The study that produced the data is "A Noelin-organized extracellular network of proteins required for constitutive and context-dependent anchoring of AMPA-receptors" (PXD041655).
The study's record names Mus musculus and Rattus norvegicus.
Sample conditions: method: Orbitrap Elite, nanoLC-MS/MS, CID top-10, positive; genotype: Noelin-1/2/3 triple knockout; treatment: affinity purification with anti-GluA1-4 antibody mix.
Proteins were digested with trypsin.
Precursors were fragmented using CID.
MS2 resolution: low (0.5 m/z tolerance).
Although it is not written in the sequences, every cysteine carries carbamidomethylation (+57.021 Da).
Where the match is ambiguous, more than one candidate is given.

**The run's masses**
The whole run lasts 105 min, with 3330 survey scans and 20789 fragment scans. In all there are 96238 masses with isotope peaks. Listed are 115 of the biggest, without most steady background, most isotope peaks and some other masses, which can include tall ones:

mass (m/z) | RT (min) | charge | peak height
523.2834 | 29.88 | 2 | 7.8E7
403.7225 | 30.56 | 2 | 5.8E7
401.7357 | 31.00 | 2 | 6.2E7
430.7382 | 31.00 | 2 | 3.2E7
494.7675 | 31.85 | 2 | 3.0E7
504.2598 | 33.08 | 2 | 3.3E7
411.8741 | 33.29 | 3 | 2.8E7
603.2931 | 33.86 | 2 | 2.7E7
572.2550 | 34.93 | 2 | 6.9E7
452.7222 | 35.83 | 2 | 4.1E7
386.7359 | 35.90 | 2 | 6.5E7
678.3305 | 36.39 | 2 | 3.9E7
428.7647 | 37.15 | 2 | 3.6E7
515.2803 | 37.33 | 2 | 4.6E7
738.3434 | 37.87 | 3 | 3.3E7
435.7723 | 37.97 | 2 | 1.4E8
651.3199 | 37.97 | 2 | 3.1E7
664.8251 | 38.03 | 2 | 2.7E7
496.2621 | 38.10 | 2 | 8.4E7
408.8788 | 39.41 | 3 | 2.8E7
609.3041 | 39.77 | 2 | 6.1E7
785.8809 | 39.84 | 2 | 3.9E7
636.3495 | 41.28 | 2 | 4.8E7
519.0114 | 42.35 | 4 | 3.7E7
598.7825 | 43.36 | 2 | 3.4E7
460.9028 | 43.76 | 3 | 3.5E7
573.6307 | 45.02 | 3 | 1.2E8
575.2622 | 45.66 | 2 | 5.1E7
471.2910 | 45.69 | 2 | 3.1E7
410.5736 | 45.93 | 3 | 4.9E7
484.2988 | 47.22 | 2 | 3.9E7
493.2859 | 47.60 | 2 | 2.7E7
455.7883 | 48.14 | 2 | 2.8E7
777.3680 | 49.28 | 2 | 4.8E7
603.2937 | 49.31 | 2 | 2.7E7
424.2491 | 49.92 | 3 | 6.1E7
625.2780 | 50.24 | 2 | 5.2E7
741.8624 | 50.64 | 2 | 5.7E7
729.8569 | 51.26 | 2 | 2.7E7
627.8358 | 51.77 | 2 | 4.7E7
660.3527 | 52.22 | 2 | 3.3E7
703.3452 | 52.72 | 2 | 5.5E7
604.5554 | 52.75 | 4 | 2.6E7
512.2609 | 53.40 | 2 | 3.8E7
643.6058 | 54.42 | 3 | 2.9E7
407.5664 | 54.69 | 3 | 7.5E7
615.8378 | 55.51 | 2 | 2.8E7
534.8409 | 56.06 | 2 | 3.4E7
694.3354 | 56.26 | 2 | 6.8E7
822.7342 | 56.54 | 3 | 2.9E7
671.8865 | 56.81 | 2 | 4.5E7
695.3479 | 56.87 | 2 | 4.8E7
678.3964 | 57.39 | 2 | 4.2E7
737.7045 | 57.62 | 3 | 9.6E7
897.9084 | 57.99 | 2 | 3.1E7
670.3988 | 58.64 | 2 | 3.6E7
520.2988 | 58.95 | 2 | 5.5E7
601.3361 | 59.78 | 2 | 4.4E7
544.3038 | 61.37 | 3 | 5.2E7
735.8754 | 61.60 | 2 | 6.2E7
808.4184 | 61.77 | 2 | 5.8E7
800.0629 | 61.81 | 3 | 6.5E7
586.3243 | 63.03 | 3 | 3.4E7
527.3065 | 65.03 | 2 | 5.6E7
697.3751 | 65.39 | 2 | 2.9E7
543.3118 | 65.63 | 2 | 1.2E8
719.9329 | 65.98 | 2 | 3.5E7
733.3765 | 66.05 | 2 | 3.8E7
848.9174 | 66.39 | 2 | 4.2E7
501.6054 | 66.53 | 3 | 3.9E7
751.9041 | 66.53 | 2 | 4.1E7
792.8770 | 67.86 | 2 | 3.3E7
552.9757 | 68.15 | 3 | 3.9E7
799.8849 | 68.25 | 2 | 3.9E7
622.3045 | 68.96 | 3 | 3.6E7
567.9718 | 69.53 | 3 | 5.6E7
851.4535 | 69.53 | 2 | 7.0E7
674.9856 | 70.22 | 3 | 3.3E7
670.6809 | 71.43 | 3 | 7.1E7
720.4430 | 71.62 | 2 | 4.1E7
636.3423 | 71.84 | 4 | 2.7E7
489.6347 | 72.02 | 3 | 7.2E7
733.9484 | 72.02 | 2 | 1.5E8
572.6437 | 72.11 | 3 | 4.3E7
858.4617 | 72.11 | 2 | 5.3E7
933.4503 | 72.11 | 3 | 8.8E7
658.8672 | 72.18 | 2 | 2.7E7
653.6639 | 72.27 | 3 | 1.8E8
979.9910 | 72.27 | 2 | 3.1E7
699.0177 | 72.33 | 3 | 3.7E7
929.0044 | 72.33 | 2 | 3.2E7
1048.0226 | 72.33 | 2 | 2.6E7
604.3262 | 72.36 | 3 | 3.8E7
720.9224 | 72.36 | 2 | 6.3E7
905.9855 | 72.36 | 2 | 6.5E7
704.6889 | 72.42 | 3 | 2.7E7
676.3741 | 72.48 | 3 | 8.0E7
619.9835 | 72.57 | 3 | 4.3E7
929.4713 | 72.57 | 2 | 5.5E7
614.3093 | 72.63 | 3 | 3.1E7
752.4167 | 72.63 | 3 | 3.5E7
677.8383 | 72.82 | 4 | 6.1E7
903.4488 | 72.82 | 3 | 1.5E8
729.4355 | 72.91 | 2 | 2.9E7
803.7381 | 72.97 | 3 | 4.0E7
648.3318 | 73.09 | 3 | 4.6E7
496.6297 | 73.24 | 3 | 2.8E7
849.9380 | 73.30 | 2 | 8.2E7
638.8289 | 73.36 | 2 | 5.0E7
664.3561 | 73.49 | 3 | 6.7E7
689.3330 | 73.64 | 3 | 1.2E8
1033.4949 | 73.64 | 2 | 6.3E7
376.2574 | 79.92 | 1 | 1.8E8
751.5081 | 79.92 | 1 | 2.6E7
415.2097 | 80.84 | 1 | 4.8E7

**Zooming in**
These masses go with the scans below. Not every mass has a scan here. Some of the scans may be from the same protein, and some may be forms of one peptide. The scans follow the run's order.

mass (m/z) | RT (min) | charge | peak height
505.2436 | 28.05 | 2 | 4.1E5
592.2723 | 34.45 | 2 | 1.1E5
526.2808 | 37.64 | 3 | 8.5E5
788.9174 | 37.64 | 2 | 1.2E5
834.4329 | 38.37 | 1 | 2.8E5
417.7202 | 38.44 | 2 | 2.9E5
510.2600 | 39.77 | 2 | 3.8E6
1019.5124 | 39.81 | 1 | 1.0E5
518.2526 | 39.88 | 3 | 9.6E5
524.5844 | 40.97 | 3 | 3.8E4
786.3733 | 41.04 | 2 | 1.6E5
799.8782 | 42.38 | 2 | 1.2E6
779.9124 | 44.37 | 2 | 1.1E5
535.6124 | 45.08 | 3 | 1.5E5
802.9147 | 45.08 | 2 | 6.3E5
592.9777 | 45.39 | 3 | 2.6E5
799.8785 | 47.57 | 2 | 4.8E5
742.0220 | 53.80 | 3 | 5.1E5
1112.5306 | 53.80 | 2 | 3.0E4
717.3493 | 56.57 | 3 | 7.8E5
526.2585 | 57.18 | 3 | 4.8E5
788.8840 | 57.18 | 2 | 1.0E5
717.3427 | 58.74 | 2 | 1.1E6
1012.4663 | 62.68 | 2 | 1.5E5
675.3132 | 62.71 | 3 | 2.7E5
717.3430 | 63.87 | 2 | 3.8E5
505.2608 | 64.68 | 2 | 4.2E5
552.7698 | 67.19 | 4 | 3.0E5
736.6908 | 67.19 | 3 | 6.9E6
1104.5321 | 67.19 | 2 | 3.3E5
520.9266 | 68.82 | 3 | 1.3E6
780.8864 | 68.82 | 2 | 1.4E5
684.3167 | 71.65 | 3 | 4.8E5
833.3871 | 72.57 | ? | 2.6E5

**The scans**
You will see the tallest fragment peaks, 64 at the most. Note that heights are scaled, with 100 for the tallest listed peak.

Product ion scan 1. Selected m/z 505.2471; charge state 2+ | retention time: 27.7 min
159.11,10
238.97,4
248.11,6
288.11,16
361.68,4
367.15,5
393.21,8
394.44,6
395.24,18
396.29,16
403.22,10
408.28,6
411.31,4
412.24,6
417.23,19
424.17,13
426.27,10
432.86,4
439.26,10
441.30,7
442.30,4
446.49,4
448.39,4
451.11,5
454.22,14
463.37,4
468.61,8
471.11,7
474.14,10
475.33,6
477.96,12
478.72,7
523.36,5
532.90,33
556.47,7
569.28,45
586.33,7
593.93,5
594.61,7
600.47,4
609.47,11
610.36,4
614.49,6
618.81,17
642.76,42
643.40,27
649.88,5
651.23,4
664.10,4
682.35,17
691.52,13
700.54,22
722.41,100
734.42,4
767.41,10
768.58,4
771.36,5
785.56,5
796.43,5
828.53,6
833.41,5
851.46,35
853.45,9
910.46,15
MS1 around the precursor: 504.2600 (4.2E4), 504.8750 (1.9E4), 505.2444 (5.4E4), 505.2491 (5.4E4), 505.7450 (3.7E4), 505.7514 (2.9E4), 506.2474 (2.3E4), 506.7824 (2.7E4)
Best hit: VGGNLDSKGY - 0.90
Peak assignments:
238.97	y2
367.15	y3
454.22	y4
569.28	y5
682.35	y6
796.43	y7
853.45	y8
910.46	y9
441.30	b5
643.40	b7
771.36	b8
828.53	b9
424.17	b5-17

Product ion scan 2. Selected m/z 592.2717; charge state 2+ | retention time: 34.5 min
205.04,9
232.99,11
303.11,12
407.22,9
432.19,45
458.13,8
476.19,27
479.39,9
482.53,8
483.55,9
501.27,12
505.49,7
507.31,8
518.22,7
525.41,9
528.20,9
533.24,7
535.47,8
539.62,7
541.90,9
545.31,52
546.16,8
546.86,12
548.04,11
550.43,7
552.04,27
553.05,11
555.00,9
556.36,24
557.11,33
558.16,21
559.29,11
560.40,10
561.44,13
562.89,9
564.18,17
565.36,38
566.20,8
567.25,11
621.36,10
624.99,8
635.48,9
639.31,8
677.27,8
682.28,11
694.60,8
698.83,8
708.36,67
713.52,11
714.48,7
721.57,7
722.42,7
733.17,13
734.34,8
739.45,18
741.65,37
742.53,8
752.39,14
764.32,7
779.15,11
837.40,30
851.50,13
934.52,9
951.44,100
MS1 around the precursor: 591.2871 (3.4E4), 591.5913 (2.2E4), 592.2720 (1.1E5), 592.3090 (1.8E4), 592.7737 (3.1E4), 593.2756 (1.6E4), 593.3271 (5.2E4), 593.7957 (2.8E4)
Best hit: TMNEYIEQR - 0.99
Peak assignments:
303.11	y2
432.19	y3
545.31	y4
708.36	y5
837.40	y6
951.44	y7
541.90	y8(2+)
232.99	b2
476.19	b4
639.31	b5
752.39	b6
458.13	b4-18
205.04	a2
546.16	y4 13C

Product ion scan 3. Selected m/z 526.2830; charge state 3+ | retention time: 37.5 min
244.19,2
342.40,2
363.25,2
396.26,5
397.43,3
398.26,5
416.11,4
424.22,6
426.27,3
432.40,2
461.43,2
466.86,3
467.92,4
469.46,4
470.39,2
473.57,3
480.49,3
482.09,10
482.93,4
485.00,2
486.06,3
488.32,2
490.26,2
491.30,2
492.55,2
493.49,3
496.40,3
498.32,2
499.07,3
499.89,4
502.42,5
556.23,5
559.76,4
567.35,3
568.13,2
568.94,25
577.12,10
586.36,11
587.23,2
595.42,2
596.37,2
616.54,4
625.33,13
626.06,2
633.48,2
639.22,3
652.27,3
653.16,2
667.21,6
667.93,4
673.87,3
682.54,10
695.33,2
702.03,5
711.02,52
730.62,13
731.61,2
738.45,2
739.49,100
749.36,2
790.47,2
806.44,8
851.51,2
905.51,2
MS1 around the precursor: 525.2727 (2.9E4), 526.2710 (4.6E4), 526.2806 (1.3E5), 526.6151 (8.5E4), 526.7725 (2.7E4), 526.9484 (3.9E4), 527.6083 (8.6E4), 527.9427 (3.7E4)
Best hit: VGGNLDSKGYGIATPK - 0.99
Peak assignments:
244.19	y2
416.11	y4
586.36	y6
749.36	y7
806.44	y8
467.92	y9(2+)
568.94	y11(2+)
682.54	y13(2+)
711.02	y14(2+)
739.49	y15(2+)
556.23	b6
398.26	y4-18
730.62	y15-18(2+)
625.33	y12(2+) or b7-18
587.23	y6 13C

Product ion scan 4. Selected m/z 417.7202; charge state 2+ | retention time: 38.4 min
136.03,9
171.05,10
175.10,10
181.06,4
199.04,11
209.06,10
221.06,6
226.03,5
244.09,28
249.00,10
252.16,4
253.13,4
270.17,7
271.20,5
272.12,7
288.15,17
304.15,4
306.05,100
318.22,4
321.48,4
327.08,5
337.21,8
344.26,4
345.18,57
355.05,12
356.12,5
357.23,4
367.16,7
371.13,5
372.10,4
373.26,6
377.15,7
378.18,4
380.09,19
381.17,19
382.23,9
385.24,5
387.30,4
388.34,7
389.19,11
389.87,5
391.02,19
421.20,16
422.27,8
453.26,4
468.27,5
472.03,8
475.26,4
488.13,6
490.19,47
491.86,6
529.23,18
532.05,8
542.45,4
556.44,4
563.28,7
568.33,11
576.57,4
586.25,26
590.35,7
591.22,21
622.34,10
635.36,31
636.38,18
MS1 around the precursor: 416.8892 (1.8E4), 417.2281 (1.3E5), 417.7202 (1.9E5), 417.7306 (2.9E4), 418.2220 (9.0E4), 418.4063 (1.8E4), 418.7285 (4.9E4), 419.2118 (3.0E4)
Best hit: (+27.99)-GYGIATPK - 0.90
Peak assignments:
244.09	y2
345.18	y3
529.23	y5
586.25	y6
249.00	b2
306.05	b3
490.19	b5
591.22	b6
568.33	y6-18
221.06	a2
136.03	immonium Y

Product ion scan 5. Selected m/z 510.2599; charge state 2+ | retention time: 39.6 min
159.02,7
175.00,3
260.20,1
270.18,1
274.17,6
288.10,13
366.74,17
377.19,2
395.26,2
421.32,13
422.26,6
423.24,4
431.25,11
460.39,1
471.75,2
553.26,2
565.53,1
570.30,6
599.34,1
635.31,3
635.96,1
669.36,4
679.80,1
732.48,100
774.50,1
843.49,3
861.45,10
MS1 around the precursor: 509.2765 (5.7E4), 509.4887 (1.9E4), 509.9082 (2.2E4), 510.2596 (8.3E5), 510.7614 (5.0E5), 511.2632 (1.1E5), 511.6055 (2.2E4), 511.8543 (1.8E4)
Best hit: SAEPS(+27.99)VFVR - 0.85; alternatively another sequence or form - 0.15
Peak assignments:
175.00	y1
274.17	y2
421.32	y3
635.31	y5
732.48	y6
366.74	y6(2+)
861.45	y7
431.25	y7(2+)
159.02	b2
288.10	b3
599.34	b6
843.49	y7-18

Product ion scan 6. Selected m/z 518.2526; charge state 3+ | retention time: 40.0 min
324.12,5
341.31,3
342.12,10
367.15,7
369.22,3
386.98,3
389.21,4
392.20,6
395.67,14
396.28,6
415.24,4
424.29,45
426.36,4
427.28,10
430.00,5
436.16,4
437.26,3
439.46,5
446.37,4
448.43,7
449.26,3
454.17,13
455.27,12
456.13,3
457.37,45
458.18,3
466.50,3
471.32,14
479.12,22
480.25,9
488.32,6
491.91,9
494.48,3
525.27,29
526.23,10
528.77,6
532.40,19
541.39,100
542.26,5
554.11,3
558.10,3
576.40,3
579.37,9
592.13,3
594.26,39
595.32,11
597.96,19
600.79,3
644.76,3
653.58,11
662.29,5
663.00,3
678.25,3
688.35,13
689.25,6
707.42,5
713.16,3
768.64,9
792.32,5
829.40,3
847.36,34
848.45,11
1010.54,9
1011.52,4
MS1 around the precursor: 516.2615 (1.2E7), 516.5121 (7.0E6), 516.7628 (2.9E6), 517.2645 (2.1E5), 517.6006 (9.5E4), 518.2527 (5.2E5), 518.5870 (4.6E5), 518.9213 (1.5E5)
Best hit: QTEIAYGT(-18.01)LDSGSTK - 0.85; alternatively another sequence or form - 0.15
Peak assignments:
392.20	y4
479.12	y5
594.26	y6
707.42	y7
395.67	y8(2+)
847.36	y9
424.29	y9(2+)
1010.54	y10
541.39	y11(2+)
597.96	y12(2+)
662.29	y13(2+)
532.40	y11-18(2+)
342.12	b3-17
454.17	b4-18
525.27	b5-18
688.35	b6-18
471.32	b9-18(2+)
653.58	b13(2+) or y13-18(2+)
595.32	y6 13C
848.45	y9 13C
1011.52	y10 13C

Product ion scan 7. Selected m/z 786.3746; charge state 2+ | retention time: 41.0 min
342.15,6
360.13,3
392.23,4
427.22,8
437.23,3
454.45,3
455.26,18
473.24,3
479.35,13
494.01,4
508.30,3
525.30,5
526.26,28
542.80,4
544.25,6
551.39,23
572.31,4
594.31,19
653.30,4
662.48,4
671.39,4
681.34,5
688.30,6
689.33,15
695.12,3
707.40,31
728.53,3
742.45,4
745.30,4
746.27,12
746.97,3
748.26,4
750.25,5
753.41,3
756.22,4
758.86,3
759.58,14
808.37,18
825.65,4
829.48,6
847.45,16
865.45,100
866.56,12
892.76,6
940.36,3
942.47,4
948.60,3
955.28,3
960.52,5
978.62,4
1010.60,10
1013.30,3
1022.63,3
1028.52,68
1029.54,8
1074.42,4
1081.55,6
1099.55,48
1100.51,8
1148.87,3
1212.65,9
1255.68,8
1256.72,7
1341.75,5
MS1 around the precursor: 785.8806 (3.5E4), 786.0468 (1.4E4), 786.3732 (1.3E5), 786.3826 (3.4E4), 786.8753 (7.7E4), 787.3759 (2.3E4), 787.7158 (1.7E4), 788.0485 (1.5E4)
Compared with scan 6, this peptide measures about 19.00 Da heavier. The peaks in common include scan 6's y4, y5 and y6. Moved by the same mass, divided by the ion's charge: that scan's y13(2+) to 671.39.
Best hit: Q(+0.98)TEIAYGTLDSGSTK - 0.95
Peak assignments:
392.23	y4
479.35	y5
594.31	y6
808.37	y8
865.45	y9
1028.52	y10
1099.55	y11
1212.65	y12
1341.75	y13
671.39	y13(2+)
360.13	b3
473.24	b4
544.25	b5
978.62	b9
1010.60	y10-18
1081.55	y11-18
342.15	b3-18
455.26	b4-18
526.26	b5-18
689.33	b6-18
746.27	b7-18
960.52	b9-18
707.40	y7 or b6
847.45	b8-18 or y9-18
866.56	y9 13C
1029.54	y10 13C
1100.51	y11 13C

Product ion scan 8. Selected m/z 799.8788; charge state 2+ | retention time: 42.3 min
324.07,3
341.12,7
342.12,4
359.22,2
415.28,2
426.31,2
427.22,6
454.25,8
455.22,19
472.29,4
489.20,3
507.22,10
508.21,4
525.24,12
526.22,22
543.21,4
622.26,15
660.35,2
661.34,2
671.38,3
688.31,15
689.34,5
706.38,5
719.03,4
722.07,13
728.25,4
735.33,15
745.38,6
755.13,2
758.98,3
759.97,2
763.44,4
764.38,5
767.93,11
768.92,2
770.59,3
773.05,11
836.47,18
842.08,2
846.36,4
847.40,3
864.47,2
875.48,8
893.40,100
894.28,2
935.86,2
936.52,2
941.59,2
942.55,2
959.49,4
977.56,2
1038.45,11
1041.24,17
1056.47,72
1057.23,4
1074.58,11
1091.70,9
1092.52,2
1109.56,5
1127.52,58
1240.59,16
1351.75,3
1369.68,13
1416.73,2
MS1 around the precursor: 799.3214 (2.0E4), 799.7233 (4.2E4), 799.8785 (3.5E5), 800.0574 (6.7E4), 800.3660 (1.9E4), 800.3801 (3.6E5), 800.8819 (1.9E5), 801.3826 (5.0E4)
Best hit: QTEIAYGTLDS(+27.99)GSTK - 0.40; alternatively QTEIAYGTLDSGS(+27.99)TK - 0.35; alternatively QTEIAYGTLDSGST(+27.99)K - 0.10
The doubt is over which residue is modified.
Peak assignments, assuming the first:
507.22	y5
622.26	y6
735.33	y7
836.47	y8
893.40	y9
1056.47	y10
1127.52	y11
1240.59	y12
1369.68	y13
359.22	b3
472.29	b4
543.21	b5
706.38	b6
763.44	b7
864.47	b8
977.56	b9
1092.52	b10
489.20	y5-18
875.48	y9-18
1038.45	y10-18
1109.56	y11-18
341.12	b3-18
454.25	b4-18
455.22	b4-17
525.24	b5-18
526.22	b5-17
688.31	b6-18
745.38	b7-18
846.36	b8-18
959.49	b9-18
1074.58	b10-18
508.21	y5 13C
894.28	y9 13C

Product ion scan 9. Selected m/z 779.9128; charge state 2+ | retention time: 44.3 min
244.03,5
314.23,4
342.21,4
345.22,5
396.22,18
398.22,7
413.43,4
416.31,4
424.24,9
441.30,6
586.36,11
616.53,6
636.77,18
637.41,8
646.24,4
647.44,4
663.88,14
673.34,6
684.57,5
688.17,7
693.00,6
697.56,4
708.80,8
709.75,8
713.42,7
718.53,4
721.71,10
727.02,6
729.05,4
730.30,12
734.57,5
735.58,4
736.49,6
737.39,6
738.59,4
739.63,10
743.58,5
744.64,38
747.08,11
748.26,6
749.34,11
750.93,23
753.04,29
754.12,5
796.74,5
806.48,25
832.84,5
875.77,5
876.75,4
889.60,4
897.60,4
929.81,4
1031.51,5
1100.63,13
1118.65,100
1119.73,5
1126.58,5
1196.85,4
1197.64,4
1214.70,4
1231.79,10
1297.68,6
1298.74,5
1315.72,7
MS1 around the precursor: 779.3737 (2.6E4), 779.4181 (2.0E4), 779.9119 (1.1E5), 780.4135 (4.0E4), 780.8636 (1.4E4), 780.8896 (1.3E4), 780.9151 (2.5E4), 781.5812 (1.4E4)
Best hit: VGGNLD(-18.01)SKGYGIATPK - 0.35; alternatively VGGNLDS(-18.01)KGYGIATPK - 0.20; alternatively another sequence or form - 0.45
The doubt is over which residue is modified.
Peak assignments, assuming the first:
345.22	y3
416.31	y4
586.36	y6
749.34	y7
806.48	y8
1118.65	y11
1231.79	y12
616.53	y12(2+)
730.30	y15(2+)
441.30	b5
1315.72	b14
398.22	y4-18
1100.63	y11-18
424.24	b5-17
736.49	b8-17
1126.58	b12-17
1197.64	b13-17
1297.68	b14-18
413.43	a5
1119.73	y11 13C

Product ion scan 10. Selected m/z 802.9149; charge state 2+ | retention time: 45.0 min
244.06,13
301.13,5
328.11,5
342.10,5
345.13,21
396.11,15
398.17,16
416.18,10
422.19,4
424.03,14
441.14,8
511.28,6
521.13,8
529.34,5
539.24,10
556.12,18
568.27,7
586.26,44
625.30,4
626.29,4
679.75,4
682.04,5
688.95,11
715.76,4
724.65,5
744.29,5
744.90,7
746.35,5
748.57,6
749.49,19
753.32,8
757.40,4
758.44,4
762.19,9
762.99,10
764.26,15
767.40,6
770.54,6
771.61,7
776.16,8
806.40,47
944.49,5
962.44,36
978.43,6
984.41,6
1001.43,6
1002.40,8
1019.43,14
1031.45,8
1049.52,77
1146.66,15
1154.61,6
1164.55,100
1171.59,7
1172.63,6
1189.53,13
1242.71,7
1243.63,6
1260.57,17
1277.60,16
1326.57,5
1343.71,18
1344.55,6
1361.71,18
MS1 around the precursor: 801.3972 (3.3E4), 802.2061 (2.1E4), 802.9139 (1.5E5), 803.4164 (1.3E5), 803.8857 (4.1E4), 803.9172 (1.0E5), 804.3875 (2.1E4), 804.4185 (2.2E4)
Compared with scan 3, this peptide measures about 27.99 Da heavier. Recurring here: scan 3's b6, y2, y4, y6, y7 and y8. Shifted by that mass, divided by the ion's charge: that scan's y15(2+) to 753.32.
Best hit: VGGNLDSK(+27.99)GYGIATPK - 0.90
Peak assignments:
244.06	y2
345.13	y3
416.18	y4
529.34	y5
586.26	y6
749.49	y7
806.40	y8
962.44	y9
1049.52	y10
1164.55	y11
1277.60	y12
753.32	y15(2+)
441.14	b5
556.12	b6
1019.43	b10
1189.53	b12
1260.57	b13
1361.71	b14
398.17	y4-18
511.28	y5-18
568.27	y6-18
944.49	y9-18
1031.45	y10-18
424.03	b5-17
539.24	b6-17
625.30	b7-18
1001.43	b10-18
1002.40	b10-17
1171.59	b12-18
1242.71	b13-18
1343.71	b14-18

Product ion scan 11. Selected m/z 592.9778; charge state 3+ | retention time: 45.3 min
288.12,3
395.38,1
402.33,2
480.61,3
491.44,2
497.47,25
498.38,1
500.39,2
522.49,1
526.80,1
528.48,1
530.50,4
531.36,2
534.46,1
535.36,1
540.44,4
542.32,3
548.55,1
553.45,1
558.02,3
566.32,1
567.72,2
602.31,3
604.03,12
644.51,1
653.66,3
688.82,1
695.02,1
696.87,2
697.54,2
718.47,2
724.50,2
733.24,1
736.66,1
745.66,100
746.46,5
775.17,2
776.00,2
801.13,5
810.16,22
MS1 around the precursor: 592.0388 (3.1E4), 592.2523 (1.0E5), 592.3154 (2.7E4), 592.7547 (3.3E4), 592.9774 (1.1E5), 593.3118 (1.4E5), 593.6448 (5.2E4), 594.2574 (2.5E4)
Relative to scan 5, this peptide measures about 757.41 Da heavier. Shared peaks include scan 5's b3. Moved by the same mass, divided by the ion's charge: that scan's y6(2+) to 745.66 (y14(2+) here), y7(2+) to 810.16 (y15(2+) here).
Best hit: SAEPSVFVRTTAEGVAR - 0.99
Peak assignments:
602.31	y6
530.50	y10(2+)
604.03	y11(2+)
653.66	y12(2+)
696.87	y13(2+)
745.66	y14(2+)
497.47	y14(3+)
810.16	y15(2+)
288.12	b3
801.13	y15-18(2+)

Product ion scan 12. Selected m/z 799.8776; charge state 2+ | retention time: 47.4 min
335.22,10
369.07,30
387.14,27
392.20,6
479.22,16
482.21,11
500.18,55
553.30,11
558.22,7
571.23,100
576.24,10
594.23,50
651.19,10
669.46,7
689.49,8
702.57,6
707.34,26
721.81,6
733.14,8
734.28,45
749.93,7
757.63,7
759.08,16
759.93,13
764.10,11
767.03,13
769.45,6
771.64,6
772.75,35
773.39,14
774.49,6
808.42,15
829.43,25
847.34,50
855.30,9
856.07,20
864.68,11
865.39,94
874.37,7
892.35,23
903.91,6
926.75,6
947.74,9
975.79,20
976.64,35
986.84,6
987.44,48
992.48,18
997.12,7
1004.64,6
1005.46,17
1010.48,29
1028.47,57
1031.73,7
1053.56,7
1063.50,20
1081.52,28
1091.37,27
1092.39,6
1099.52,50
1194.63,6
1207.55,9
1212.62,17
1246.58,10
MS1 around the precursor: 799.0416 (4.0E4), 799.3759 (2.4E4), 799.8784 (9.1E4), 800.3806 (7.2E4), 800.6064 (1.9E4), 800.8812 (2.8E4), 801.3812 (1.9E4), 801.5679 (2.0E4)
Compared with scan 7, the neutral mass is about 27.01 Da heavier. Recurring here: that scan's y4, y5, y6, y8, y9, y10, y11 and y12. Moved by the same mass: scan 7's b3 to 387.14, b4 to 500.18, b5 to 571.23, b9 to 1005.46.
Best hit: (+27.99)-QTEIAYGTLDSGSTK - 0.90
Peak assignments:
335.22	y3
392.20	y4
479.22	y5
594.23	y6
707.34	y7
808.42	y8
865.39	y9
1028.47	y10
1099.52	y11
1212.62	y12
721.81	y14(2+)
387.14	b3
500.18	b4
571.23	b5
734.28	b6
892.35	b8
1005.46	b9
1207.55	b11
576.24	y6-18
1010.48	y10-18
1081.52	y11-18
1194.63	y12-18
369.07	b3-18
482.21	b4-18
553.30	b5-18
773.39	b7-18
874.37	b8-18
987.44	b9-18
1246.58	b12-18
774.49	b7-18 13C

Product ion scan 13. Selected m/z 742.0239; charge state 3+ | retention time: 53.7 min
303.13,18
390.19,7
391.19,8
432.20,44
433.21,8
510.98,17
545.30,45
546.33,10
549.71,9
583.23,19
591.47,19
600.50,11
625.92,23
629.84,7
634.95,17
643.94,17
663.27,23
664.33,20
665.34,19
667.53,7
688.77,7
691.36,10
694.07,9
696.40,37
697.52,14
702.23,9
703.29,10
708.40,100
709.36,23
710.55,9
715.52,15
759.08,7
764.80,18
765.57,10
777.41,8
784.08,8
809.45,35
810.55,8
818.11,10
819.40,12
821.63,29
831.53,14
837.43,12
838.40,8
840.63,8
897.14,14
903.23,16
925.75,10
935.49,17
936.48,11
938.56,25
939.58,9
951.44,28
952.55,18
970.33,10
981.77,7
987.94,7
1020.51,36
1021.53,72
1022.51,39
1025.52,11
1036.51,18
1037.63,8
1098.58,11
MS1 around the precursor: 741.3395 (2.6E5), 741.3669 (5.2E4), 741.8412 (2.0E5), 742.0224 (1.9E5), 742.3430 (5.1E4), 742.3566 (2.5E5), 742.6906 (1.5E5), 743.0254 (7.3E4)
Compared with scan 2, this peptide measures about 1040.52 Da heavier. The peaks in common include scan 2's y2, y3, y4, y5, y6 and y7.
Best hit: GKYAYLLESTM(+15.99)NEYIEQR - 0.99
Peak assignments:
303.13	y2
432.20	y3
545.30	y4
708.40	y5
837.43	y6
951.44	y7
1098.58	y8
549.71	y8(2+)
600.50	y9(2+)
643.94	y10(2+)
764.80	y12(2+)
821.63	y13(2+)
903.23	y14(2+)
583.23	b5
696.40	b6
809.45	b7
759.08	b13(2+)
840.63	b14(2+)
897.14	b15(2+)
691.36	y5-17
819.40	y6-18
634.95	y10-18(2+)
831.53	b14-18(2+)
938.56	y15(2+) or b8
1025.52	b9 or b17(2+)
433.21	y3 13C
546.33	y4 13C
697.52	b6 13C
709.36	y5 13C
810.55	b7 13C
838.40	y6 13C
952.55	y7 13C

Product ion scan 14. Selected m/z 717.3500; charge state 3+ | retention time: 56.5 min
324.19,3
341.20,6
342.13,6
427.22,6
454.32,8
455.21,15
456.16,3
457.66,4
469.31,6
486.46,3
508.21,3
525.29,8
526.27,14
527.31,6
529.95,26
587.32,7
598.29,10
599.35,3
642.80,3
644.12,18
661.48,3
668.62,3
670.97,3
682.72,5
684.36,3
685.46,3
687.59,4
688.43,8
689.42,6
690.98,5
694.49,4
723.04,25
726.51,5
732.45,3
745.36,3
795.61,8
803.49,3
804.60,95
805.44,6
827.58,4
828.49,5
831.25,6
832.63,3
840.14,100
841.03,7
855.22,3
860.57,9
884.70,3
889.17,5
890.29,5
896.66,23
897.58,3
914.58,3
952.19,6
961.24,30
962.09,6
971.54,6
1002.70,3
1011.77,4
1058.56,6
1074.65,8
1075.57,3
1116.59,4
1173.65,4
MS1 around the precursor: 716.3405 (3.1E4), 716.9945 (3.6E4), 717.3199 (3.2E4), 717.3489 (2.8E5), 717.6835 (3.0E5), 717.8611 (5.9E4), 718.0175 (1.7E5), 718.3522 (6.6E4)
Relative to scan 6, the neutral mass is about 597.29 Da heavier. Moved by the same mass, divided by the ion's charge: that scan's y8(2+) to 694.49 (y12(2+) here), y9(2+) to 723.04 (y13(2+) here), y11(2+) to 840.14 (y15(2+) here), y12(2+) to 896.66 (y16(2+) here), y13(2+) to 961.24 (y17(2+) here).
Best hit: QTEIAYGTLDSGSTKEFFR - 0.99
Peak assignments:
469.31	y3
598.29	y4
726.51	y5
827.58	y6
914.58	y7
971.54	y8
1058.56	y9
529.95	y9(2+)
1173.65	y10
587.32	y10(2+)
644.12	y11(2+)
694.49	y12(2+)
723.04	y13(2+)
804.60	y14(2+)
840.14	y15(2+)
896.66	y16(2+)
961.24	y17(2+)
795.61	y14-18(2+)
341.20	b3-18
454.32	b4-18
455.21	b4-17
525.29	b5-18
526.27	b5-17
688.43	b6-18
745.36	b7-18
456.16	b4-17 13C
527.31	b5-17 13C
599.35	y4 13C

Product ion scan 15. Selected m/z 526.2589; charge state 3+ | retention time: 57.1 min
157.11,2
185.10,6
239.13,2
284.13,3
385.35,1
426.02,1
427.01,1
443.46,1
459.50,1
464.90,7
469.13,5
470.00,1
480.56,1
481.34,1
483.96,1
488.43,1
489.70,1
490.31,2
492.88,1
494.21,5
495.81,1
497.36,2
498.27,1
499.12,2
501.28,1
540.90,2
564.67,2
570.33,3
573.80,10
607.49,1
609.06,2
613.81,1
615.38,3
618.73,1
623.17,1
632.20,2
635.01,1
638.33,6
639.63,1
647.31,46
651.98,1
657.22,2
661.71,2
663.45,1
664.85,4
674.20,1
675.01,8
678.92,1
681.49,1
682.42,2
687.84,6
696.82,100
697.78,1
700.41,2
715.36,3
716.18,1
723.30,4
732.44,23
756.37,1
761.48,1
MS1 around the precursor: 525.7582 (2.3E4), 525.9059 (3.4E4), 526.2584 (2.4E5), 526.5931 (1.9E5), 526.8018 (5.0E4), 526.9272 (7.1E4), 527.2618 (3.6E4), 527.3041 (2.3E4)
Best hit: IAVFDKM(+15.99)WTYMR - 0.99
Peak assignments:
469.13	y3
570.33	y4
573.80	y8(2+)
647.31	y9(2+)
696.82	y10(2+)
464.90	y10(3+)
732.44	y11(2+)
185.10	b2
284.13	b3
638.33	y9-18(2+)
687.84	y10-18(2+)
723.30	y11-18(2+)
470.00	y3 13C

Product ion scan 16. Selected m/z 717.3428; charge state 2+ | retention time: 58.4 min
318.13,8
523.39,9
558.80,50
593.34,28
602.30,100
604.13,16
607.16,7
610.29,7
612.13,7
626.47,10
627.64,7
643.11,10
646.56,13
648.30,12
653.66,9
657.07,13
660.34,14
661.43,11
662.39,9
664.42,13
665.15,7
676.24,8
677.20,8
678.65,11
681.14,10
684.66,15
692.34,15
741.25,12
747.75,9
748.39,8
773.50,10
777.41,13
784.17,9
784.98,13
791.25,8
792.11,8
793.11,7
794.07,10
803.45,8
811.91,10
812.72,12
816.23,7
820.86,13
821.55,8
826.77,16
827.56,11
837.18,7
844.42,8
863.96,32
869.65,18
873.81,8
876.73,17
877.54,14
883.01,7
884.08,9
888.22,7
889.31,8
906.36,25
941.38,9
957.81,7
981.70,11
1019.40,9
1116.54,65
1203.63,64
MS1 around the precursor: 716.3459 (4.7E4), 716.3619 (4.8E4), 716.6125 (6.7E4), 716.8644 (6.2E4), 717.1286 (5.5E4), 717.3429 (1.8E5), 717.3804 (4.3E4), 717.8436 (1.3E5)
Best hit: MVSPIES(+27.99)AEDLSK - 0.80; alternatively MVSPIESAEDLS(+27.99)K - 0.05
The doubt is over which residue is modified.
Peak assignments, assuming the first:
777.41	y7
906.36	y8
1019.40	y9
1116.54	y10
558.80	y10(2+)
1203.63	y11
602.30	y11(2+)
318.13	b3
889.31	y8-17

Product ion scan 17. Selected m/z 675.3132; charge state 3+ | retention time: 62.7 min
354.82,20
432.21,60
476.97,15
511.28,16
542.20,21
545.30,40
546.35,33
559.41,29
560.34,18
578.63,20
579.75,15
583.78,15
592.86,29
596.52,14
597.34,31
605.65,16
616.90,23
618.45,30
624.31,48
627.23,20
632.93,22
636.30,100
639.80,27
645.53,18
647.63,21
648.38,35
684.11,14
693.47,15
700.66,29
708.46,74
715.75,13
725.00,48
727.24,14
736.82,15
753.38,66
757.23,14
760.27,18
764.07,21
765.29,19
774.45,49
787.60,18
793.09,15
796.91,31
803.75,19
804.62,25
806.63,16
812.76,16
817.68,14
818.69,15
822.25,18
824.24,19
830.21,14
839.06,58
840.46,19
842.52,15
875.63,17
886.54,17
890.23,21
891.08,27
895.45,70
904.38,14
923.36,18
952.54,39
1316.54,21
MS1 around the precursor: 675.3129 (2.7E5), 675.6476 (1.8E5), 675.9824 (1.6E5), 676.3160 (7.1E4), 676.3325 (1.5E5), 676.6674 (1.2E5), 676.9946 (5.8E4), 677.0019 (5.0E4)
Against scan 2, the neutral mass is about 840.39 Da heavier. Recurring here: that scan's y3, y4, y5 and y8(2+). Shifted by that mass: scan 2's b4 to 1316.54 (b11 here).
Best hit: YAYLLESTMN(+0.98)EYIEQR - 0.98
Peak assignments:
432.21	y3
545.30	y4
708.46	y5
354.82	y5(2+)
952.54	y7
542.20	y8(2+)
592.86	y9(2+)
636.30	y10(2+)
700.66	y11(2+)
757.23	y12(2+)
895.45	y14(2+)
511.28	b4
624.31	b5
753.38	b6
840.46	b7
1316.54	b11
796.91	b13(2+)
886.54	y14-18(2+)

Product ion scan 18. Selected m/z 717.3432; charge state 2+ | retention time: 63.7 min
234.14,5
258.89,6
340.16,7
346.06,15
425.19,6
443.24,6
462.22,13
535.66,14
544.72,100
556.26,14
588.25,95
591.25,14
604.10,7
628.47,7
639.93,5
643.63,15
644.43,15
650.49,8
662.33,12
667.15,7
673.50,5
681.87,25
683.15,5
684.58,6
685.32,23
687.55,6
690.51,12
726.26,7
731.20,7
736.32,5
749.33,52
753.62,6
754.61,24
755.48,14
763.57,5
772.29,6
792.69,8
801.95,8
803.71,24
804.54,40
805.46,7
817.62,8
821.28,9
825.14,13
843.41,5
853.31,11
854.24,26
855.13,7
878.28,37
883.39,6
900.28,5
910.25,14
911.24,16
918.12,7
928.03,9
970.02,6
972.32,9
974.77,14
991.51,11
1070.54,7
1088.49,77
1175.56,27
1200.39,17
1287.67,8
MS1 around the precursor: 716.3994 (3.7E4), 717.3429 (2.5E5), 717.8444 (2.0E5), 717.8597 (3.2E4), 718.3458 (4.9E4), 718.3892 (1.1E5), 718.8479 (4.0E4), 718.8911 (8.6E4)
Best hit: (+27.99)-MVSPIESAEDLSK - 0.85; alternatively another sequence or form - 0.15
Peak assignments:
234.14	y2
462.22	y4
591.25	y5
662.33	y6
749.33	y7
878.28	y8
991.51	y9
1088.49	y10
544.72	y10(2+)
1175.56	y11
588.25	y11(2+)
346.06	b3
443.24	b4
556.26	b5
685.32	b6
772.29	b7
843.41	b8
972.32	b9
1200.39	b11
1287.67	b12
1070.54	y10-18
425.19	b4-18

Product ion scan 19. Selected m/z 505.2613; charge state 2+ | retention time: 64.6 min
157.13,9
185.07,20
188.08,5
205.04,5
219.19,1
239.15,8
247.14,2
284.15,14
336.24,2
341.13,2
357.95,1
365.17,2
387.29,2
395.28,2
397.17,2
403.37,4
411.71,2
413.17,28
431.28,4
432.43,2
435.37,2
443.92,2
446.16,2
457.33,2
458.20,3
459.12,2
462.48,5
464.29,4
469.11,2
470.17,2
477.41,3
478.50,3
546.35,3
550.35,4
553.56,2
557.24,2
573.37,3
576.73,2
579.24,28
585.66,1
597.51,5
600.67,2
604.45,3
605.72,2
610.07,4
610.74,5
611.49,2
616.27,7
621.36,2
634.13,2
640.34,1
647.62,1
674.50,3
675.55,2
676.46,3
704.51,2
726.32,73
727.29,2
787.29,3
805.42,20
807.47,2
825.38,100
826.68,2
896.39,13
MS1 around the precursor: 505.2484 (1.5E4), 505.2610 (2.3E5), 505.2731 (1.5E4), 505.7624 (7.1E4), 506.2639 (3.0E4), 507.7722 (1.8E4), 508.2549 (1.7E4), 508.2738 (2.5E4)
Best hit: IAVFDKMW - 0.99
Peak assignments:
205.04	y1
464.29	y3
579.24	y4
726.32	y5
825.38	y6
896.39	y7
185.07	b2
284.15	b3
431.28	b4
546.35	b5
674.50	b6
805.42	b7
188.08	y1-17
157.13	a2
413.17	y6(2+) or b4-18
675.55	b6 13C
727.29	y5 13C

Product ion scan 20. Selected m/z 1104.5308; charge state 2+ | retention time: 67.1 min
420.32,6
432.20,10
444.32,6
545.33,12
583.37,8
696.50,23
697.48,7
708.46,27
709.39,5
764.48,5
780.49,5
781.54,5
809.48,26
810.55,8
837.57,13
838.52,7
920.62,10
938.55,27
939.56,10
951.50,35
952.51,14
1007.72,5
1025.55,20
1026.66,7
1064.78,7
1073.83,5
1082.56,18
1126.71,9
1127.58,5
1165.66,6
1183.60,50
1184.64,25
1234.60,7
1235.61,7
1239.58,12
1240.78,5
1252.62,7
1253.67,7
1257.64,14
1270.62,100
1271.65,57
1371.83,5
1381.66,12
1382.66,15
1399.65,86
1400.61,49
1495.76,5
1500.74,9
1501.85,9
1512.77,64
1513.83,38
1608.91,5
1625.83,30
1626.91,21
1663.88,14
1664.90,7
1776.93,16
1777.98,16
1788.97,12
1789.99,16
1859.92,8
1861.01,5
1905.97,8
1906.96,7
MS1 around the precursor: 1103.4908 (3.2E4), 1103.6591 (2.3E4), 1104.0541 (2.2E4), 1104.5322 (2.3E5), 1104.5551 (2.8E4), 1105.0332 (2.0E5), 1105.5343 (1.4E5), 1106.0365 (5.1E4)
Relative to scan 13, the neutral mass is about 16.00 Da lighter. The peaks in common include that scan's b5, b6, b7, y3, y4, y5, y6 and y7. Shifted by that mass: scan 13's y8 to 1082.56.
Best hit: GKYAYLLESTMNEYIEQR - 0.99
Peak assignments:
432.20	y3
545.33	y4
708.46	y5
837.57	y6
951.50	y7
1082.56	y8
1183.60	y9
1270.62	y10
1399.65	y11
1512.77	y12
1625.83	y13
1788.97	y14
1859.92	y15
420.32	b4
583.37	b5
696.50	b6
809.48	b7
938.55	b8
1025.55	b9
1126.71	b10
1257.64	b11
1371.83	b12
1500.74	b13
1663.88	b14
1776.93	b15
1905.97	b16
1165.66	y9-18
1252.62	y10-18
1381.66	y11-18
1382.66	y11-17
1495.76	y12-17
1608.91	y13-17
920.62	b8-18
1007.72	b9-18
1239.58	b11-18
697.48	b6 13C
709.39	y5 13C
810.55	b7 13C
838.52	y6 13C
939.56	b8 13C
952.51	y7 13C
1026.66	b9 13C
1127.58	b10 13C
1184.64	y9 13C
1271.65	y10 13C
1400.61	y11 13C
1501.85	b13 13C
1513.83	y12 13C
1626.91	y13 13C
1664.90	b14 13C
1777.98	b15 13C
1789.99	y14 13C
1861.01	y15 13C
1906.96	b16 13C

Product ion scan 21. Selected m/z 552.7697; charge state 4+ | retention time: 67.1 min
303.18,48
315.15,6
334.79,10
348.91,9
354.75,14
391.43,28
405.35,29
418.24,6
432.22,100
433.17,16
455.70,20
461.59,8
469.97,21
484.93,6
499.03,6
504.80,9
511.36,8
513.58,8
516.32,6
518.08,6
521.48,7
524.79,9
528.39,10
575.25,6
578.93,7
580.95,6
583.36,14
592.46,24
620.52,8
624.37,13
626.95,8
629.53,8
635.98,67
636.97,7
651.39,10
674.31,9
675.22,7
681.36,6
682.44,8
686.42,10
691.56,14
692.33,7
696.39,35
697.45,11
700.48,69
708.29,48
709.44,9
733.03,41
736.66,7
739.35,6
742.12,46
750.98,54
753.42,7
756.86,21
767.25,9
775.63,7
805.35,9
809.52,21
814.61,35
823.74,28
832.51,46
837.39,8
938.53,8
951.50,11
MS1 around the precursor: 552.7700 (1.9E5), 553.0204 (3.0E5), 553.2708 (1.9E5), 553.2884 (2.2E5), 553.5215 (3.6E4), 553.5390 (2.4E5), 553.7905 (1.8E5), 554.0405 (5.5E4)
The same neutral mass as scan 20, in a different charge state and at about the same time. Recurring here: that scan's b6, b7, b8, y3, y5, y6 and y7.
Best hit: GKYAYLLESTMNEYIEQR - 0.99
Peak assignments:
303.18	y2
432.22	y3
708.29	y5
354.75	y5(2+)
837.39	y6
951.50	y7
592.46	y9(2+)
635.98	y10(2+)
700.48	y11(2+)
756.86	y12(2+)
696.39	b6
348.91	b6(2+)
809.52	b7
405.35	b7(2+)
938.53	b8
469.97	b8(2+)
629.53	b11(2+)
686.42	b12(2+)
750.98	b13(2+)
832.51	b14(2+)
626.95	y10-18(2+)
583.36	b5 or y9-18(2+)
433.17	y3 13C
697.45	b6 13C
709.44	y5 13C

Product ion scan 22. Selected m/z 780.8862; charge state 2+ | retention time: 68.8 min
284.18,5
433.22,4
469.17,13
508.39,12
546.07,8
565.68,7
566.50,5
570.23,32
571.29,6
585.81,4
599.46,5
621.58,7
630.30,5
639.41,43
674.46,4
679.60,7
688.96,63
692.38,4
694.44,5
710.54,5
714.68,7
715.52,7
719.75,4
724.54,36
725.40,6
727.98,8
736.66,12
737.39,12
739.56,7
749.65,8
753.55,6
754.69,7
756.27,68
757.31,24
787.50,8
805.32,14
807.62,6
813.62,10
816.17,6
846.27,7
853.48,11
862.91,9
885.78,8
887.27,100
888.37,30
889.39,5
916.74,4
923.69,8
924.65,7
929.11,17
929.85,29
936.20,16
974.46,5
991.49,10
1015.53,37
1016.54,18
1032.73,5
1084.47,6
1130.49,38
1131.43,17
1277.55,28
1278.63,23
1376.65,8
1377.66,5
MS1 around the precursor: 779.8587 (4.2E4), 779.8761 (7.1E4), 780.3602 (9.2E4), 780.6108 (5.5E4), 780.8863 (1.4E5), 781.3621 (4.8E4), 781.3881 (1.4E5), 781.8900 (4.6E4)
Relative to scan 15, the neutral mass is about 16.00 Da lighter. Recurring here: that scan's b3, y3 and y4. Shifted by that mass, divided by the ion's charge: scan 15's y8(2+) to 565.68, y9(2+) to 639.41, y10(2+) to 688.96, y11(2+) to 724.54.
Best hit: IAVFDKMWTYMR - 0.99
Peak assignments:
469.17	y3
570.23	y4
756.27	y5
887.27	y6
1015.53	y7
508.39	y7(2+)
1130.49	y8
565.68	y8(2+)
1277.55	y9
639.41	y9(2+)
1376.65	y10
688.96	y10(2+)
724.54	y11(2+)
284.18	b3
674.46	b6
805.32	b7
991.49	b8
630.30	y9-18(2+)
787.50	b7-18
974.46	b8-17
571.29	y4 13C
757.31	y5 13C
888.37	y6 13C
1016.54	y7 13C
1131.43	y8 13C
1278.63	y9 13C
1377.66	y10 13C

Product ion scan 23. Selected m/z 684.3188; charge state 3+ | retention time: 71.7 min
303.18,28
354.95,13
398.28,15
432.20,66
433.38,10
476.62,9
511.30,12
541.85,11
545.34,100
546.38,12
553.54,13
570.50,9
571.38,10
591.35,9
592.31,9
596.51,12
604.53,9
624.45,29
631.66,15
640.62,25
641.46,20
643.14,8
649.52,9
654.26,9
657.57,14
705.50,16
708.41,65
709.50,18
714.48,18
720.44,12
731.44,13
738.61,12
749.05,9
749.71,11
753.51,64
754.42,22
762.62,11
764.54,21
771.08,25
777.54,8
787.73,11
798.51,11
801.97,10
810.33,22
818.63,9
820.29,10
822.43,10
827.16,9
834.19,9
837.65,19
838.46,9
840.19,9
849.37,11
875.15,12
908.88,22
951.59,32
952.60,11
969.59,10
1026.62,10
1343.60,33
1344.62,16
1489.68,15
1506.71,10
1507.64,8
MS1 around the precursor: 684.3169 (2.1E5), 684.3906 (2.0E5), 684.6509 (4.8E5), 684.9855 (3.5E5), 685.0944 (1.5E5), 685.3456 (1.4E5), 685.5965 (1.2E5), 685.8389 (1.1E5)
Best hit: YAYLLEST(+27.99)MNEYIEQR - 0.45; alternatively YAYLLES(+27.99)TMNEYIEQR - 0.40
The doubt is over which residue is modified.
Peak assignments, assuming the first:
303.18	y2
432.20	y3
545.34	y4
708.41	y5
354.95	y5(2+)
837.65	y6
951.59	y7
714.48	y11(2+)
771.08	y12(2+)
908.88	y14(2+)
398.28	b3
511.30	b4
624.45	b5
753.51	b6
969.59	b8
1343.60	b11
1506.71	b12
810.33	b13(2+)
875.15	b14(2+)
822.43	b7-18
541.85	y8(2+) or b9-18(2+)
433.38	y3 13C
546.38	y4 13C
709.50	y5 13C
754.42	b6 13C
838.46	y6 13C
952.60	y7 13C
1344.62	b11 13C
1507.64	b12 13C

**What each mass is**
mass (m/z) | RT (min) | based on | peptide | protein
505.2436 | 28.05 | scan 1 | VGGNLDSKGY | Gria2 (or a close relative)
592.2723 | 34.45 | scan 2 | TMNEYIEQR | Gria2 (or a close relative)
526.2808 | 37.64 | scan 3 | VGGNLDSKGYGIATPK | Gria2 (or a close relative)
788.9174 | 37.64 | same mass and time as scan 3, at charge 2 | VGGNLDSKGYGIATPK | Gria2 (or a close relative)
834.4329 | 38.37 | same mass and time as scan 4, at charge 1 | (+27.99)-GYGIATPK | Gria2 (or a close relative)
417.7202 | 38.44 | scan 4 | (+27.99)-GYGIATPK | Gria2 (or a close relative)
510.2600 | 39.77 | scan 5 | SAEPS(+27.99)VFVR | Gria2 (or a close relative)
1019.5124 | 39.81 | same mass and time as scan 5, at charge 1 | SAEPS(+27.99)VFVR | Gria2 (or a close relative)
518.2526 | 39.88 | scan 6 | QTEIAYGT(-18.01)LDSGSTK | Gria2 (or a close relative)
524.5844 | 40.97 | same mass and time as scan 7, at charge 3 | Q(+0.98)TEIAYGTLDSGSTK | Gria2 (or a close relative)
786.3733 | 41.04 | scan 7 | Q(+0.98)TEIAYGTLDSGSTK | Gria2 (or a close relative)
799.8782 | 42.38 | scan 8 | QTEIAYGTLDS(+27.99)GSTK (site uncertain) | Gria2 (or a close relative)
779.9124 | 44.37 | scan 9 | VGGNLD(-18.01)SKGYGIATPK (only a guess) | Gria2 (or a close relative), if the peptide is right
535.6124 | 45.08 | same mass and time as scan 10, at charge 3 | VGGNLDSK(+27.99)GYGIATPK | Gria2 (or a close relative)
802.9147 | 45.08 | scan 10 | VGGNLDSK(+27.99)GYGIATPK | Gria2 (or a close relative)
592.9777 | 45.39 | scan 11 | SAEPSVFVRTTAEGVAR | Gria2
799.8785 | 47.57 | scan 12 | (+27.99)-QTEIAYGTLDSGSTK | Gria2 (or a close relative)
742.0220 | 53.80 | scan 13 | GKYAYLLESTM(+15.99)NEYIEQR | Gria2 (or a close relative)
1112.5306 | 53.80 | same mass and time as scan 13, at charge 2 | GKYAYLLESTM(+15.99)NEYIEQR | Gria2 (or a close relative)
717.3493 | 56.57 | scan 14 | QTEIAYGTLDSGSTKEFFR | Gria2 (or a close relative)
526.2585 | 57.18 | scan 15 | IAVFDKM(+15.99)WTYMR | Gria2
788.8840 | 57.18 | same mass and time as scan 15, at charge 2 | IAVFDKM(+15.99)WTYMR | Gria2
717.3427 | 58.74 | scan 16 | MVSPIES(+27.99)AEDLSK (site uncertain) | Gria2
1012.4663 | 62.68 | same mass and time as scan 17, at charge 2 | YAYLLESTMN(+0.98)EYIEQR | Gria2 (or a close relative)
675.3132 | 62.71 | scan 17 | YAYLLESTMN(+0.98)EYIEQR | Gria2 (or a close relative)
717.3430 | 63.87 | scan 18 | (+27.99)-MVSPIESAEDLSK | Gria2
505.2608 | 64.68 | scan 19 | IAVFDKMW | Gria2
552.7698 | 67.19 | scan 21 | GKYAYLLESTMNEYIEQR | Gria2 (or a close relative)
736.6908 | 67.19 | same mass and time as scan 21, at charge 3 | GKYAYLLESTMNEYIEQR | Gria2 (or a close relative)
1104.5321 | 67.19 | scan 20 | GKYAYLLESTMNEYIEQR | Gria2 (or a close relative)
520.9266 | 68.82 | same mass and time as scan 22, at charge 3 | IAVFDKMWTYMR | Gria2
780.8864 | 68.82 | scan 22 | IAVFDKMWTYMR | Gria2
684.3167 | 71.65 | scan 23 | YAYLLEST(+27.99)MNEYIEQR (site uncertain) | Gria2 (or a close relative)
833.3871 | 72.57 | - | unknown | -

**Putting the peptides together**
- Scans 1, 2, 3, 4, 5, 6, 7, 8, 10, 11, 12, 13, 14, 15, 16, 17, 18, 19, 20, 21, 22 and 23: 13 peptides of Glutamate receptor 2 (Gria2, P23819). These scans cover residues 650-681, 685-713, 719-736 and 744-759 of its 883 residues. 9 of the peptides could also come from a close relative. Scan 9 may belong here too.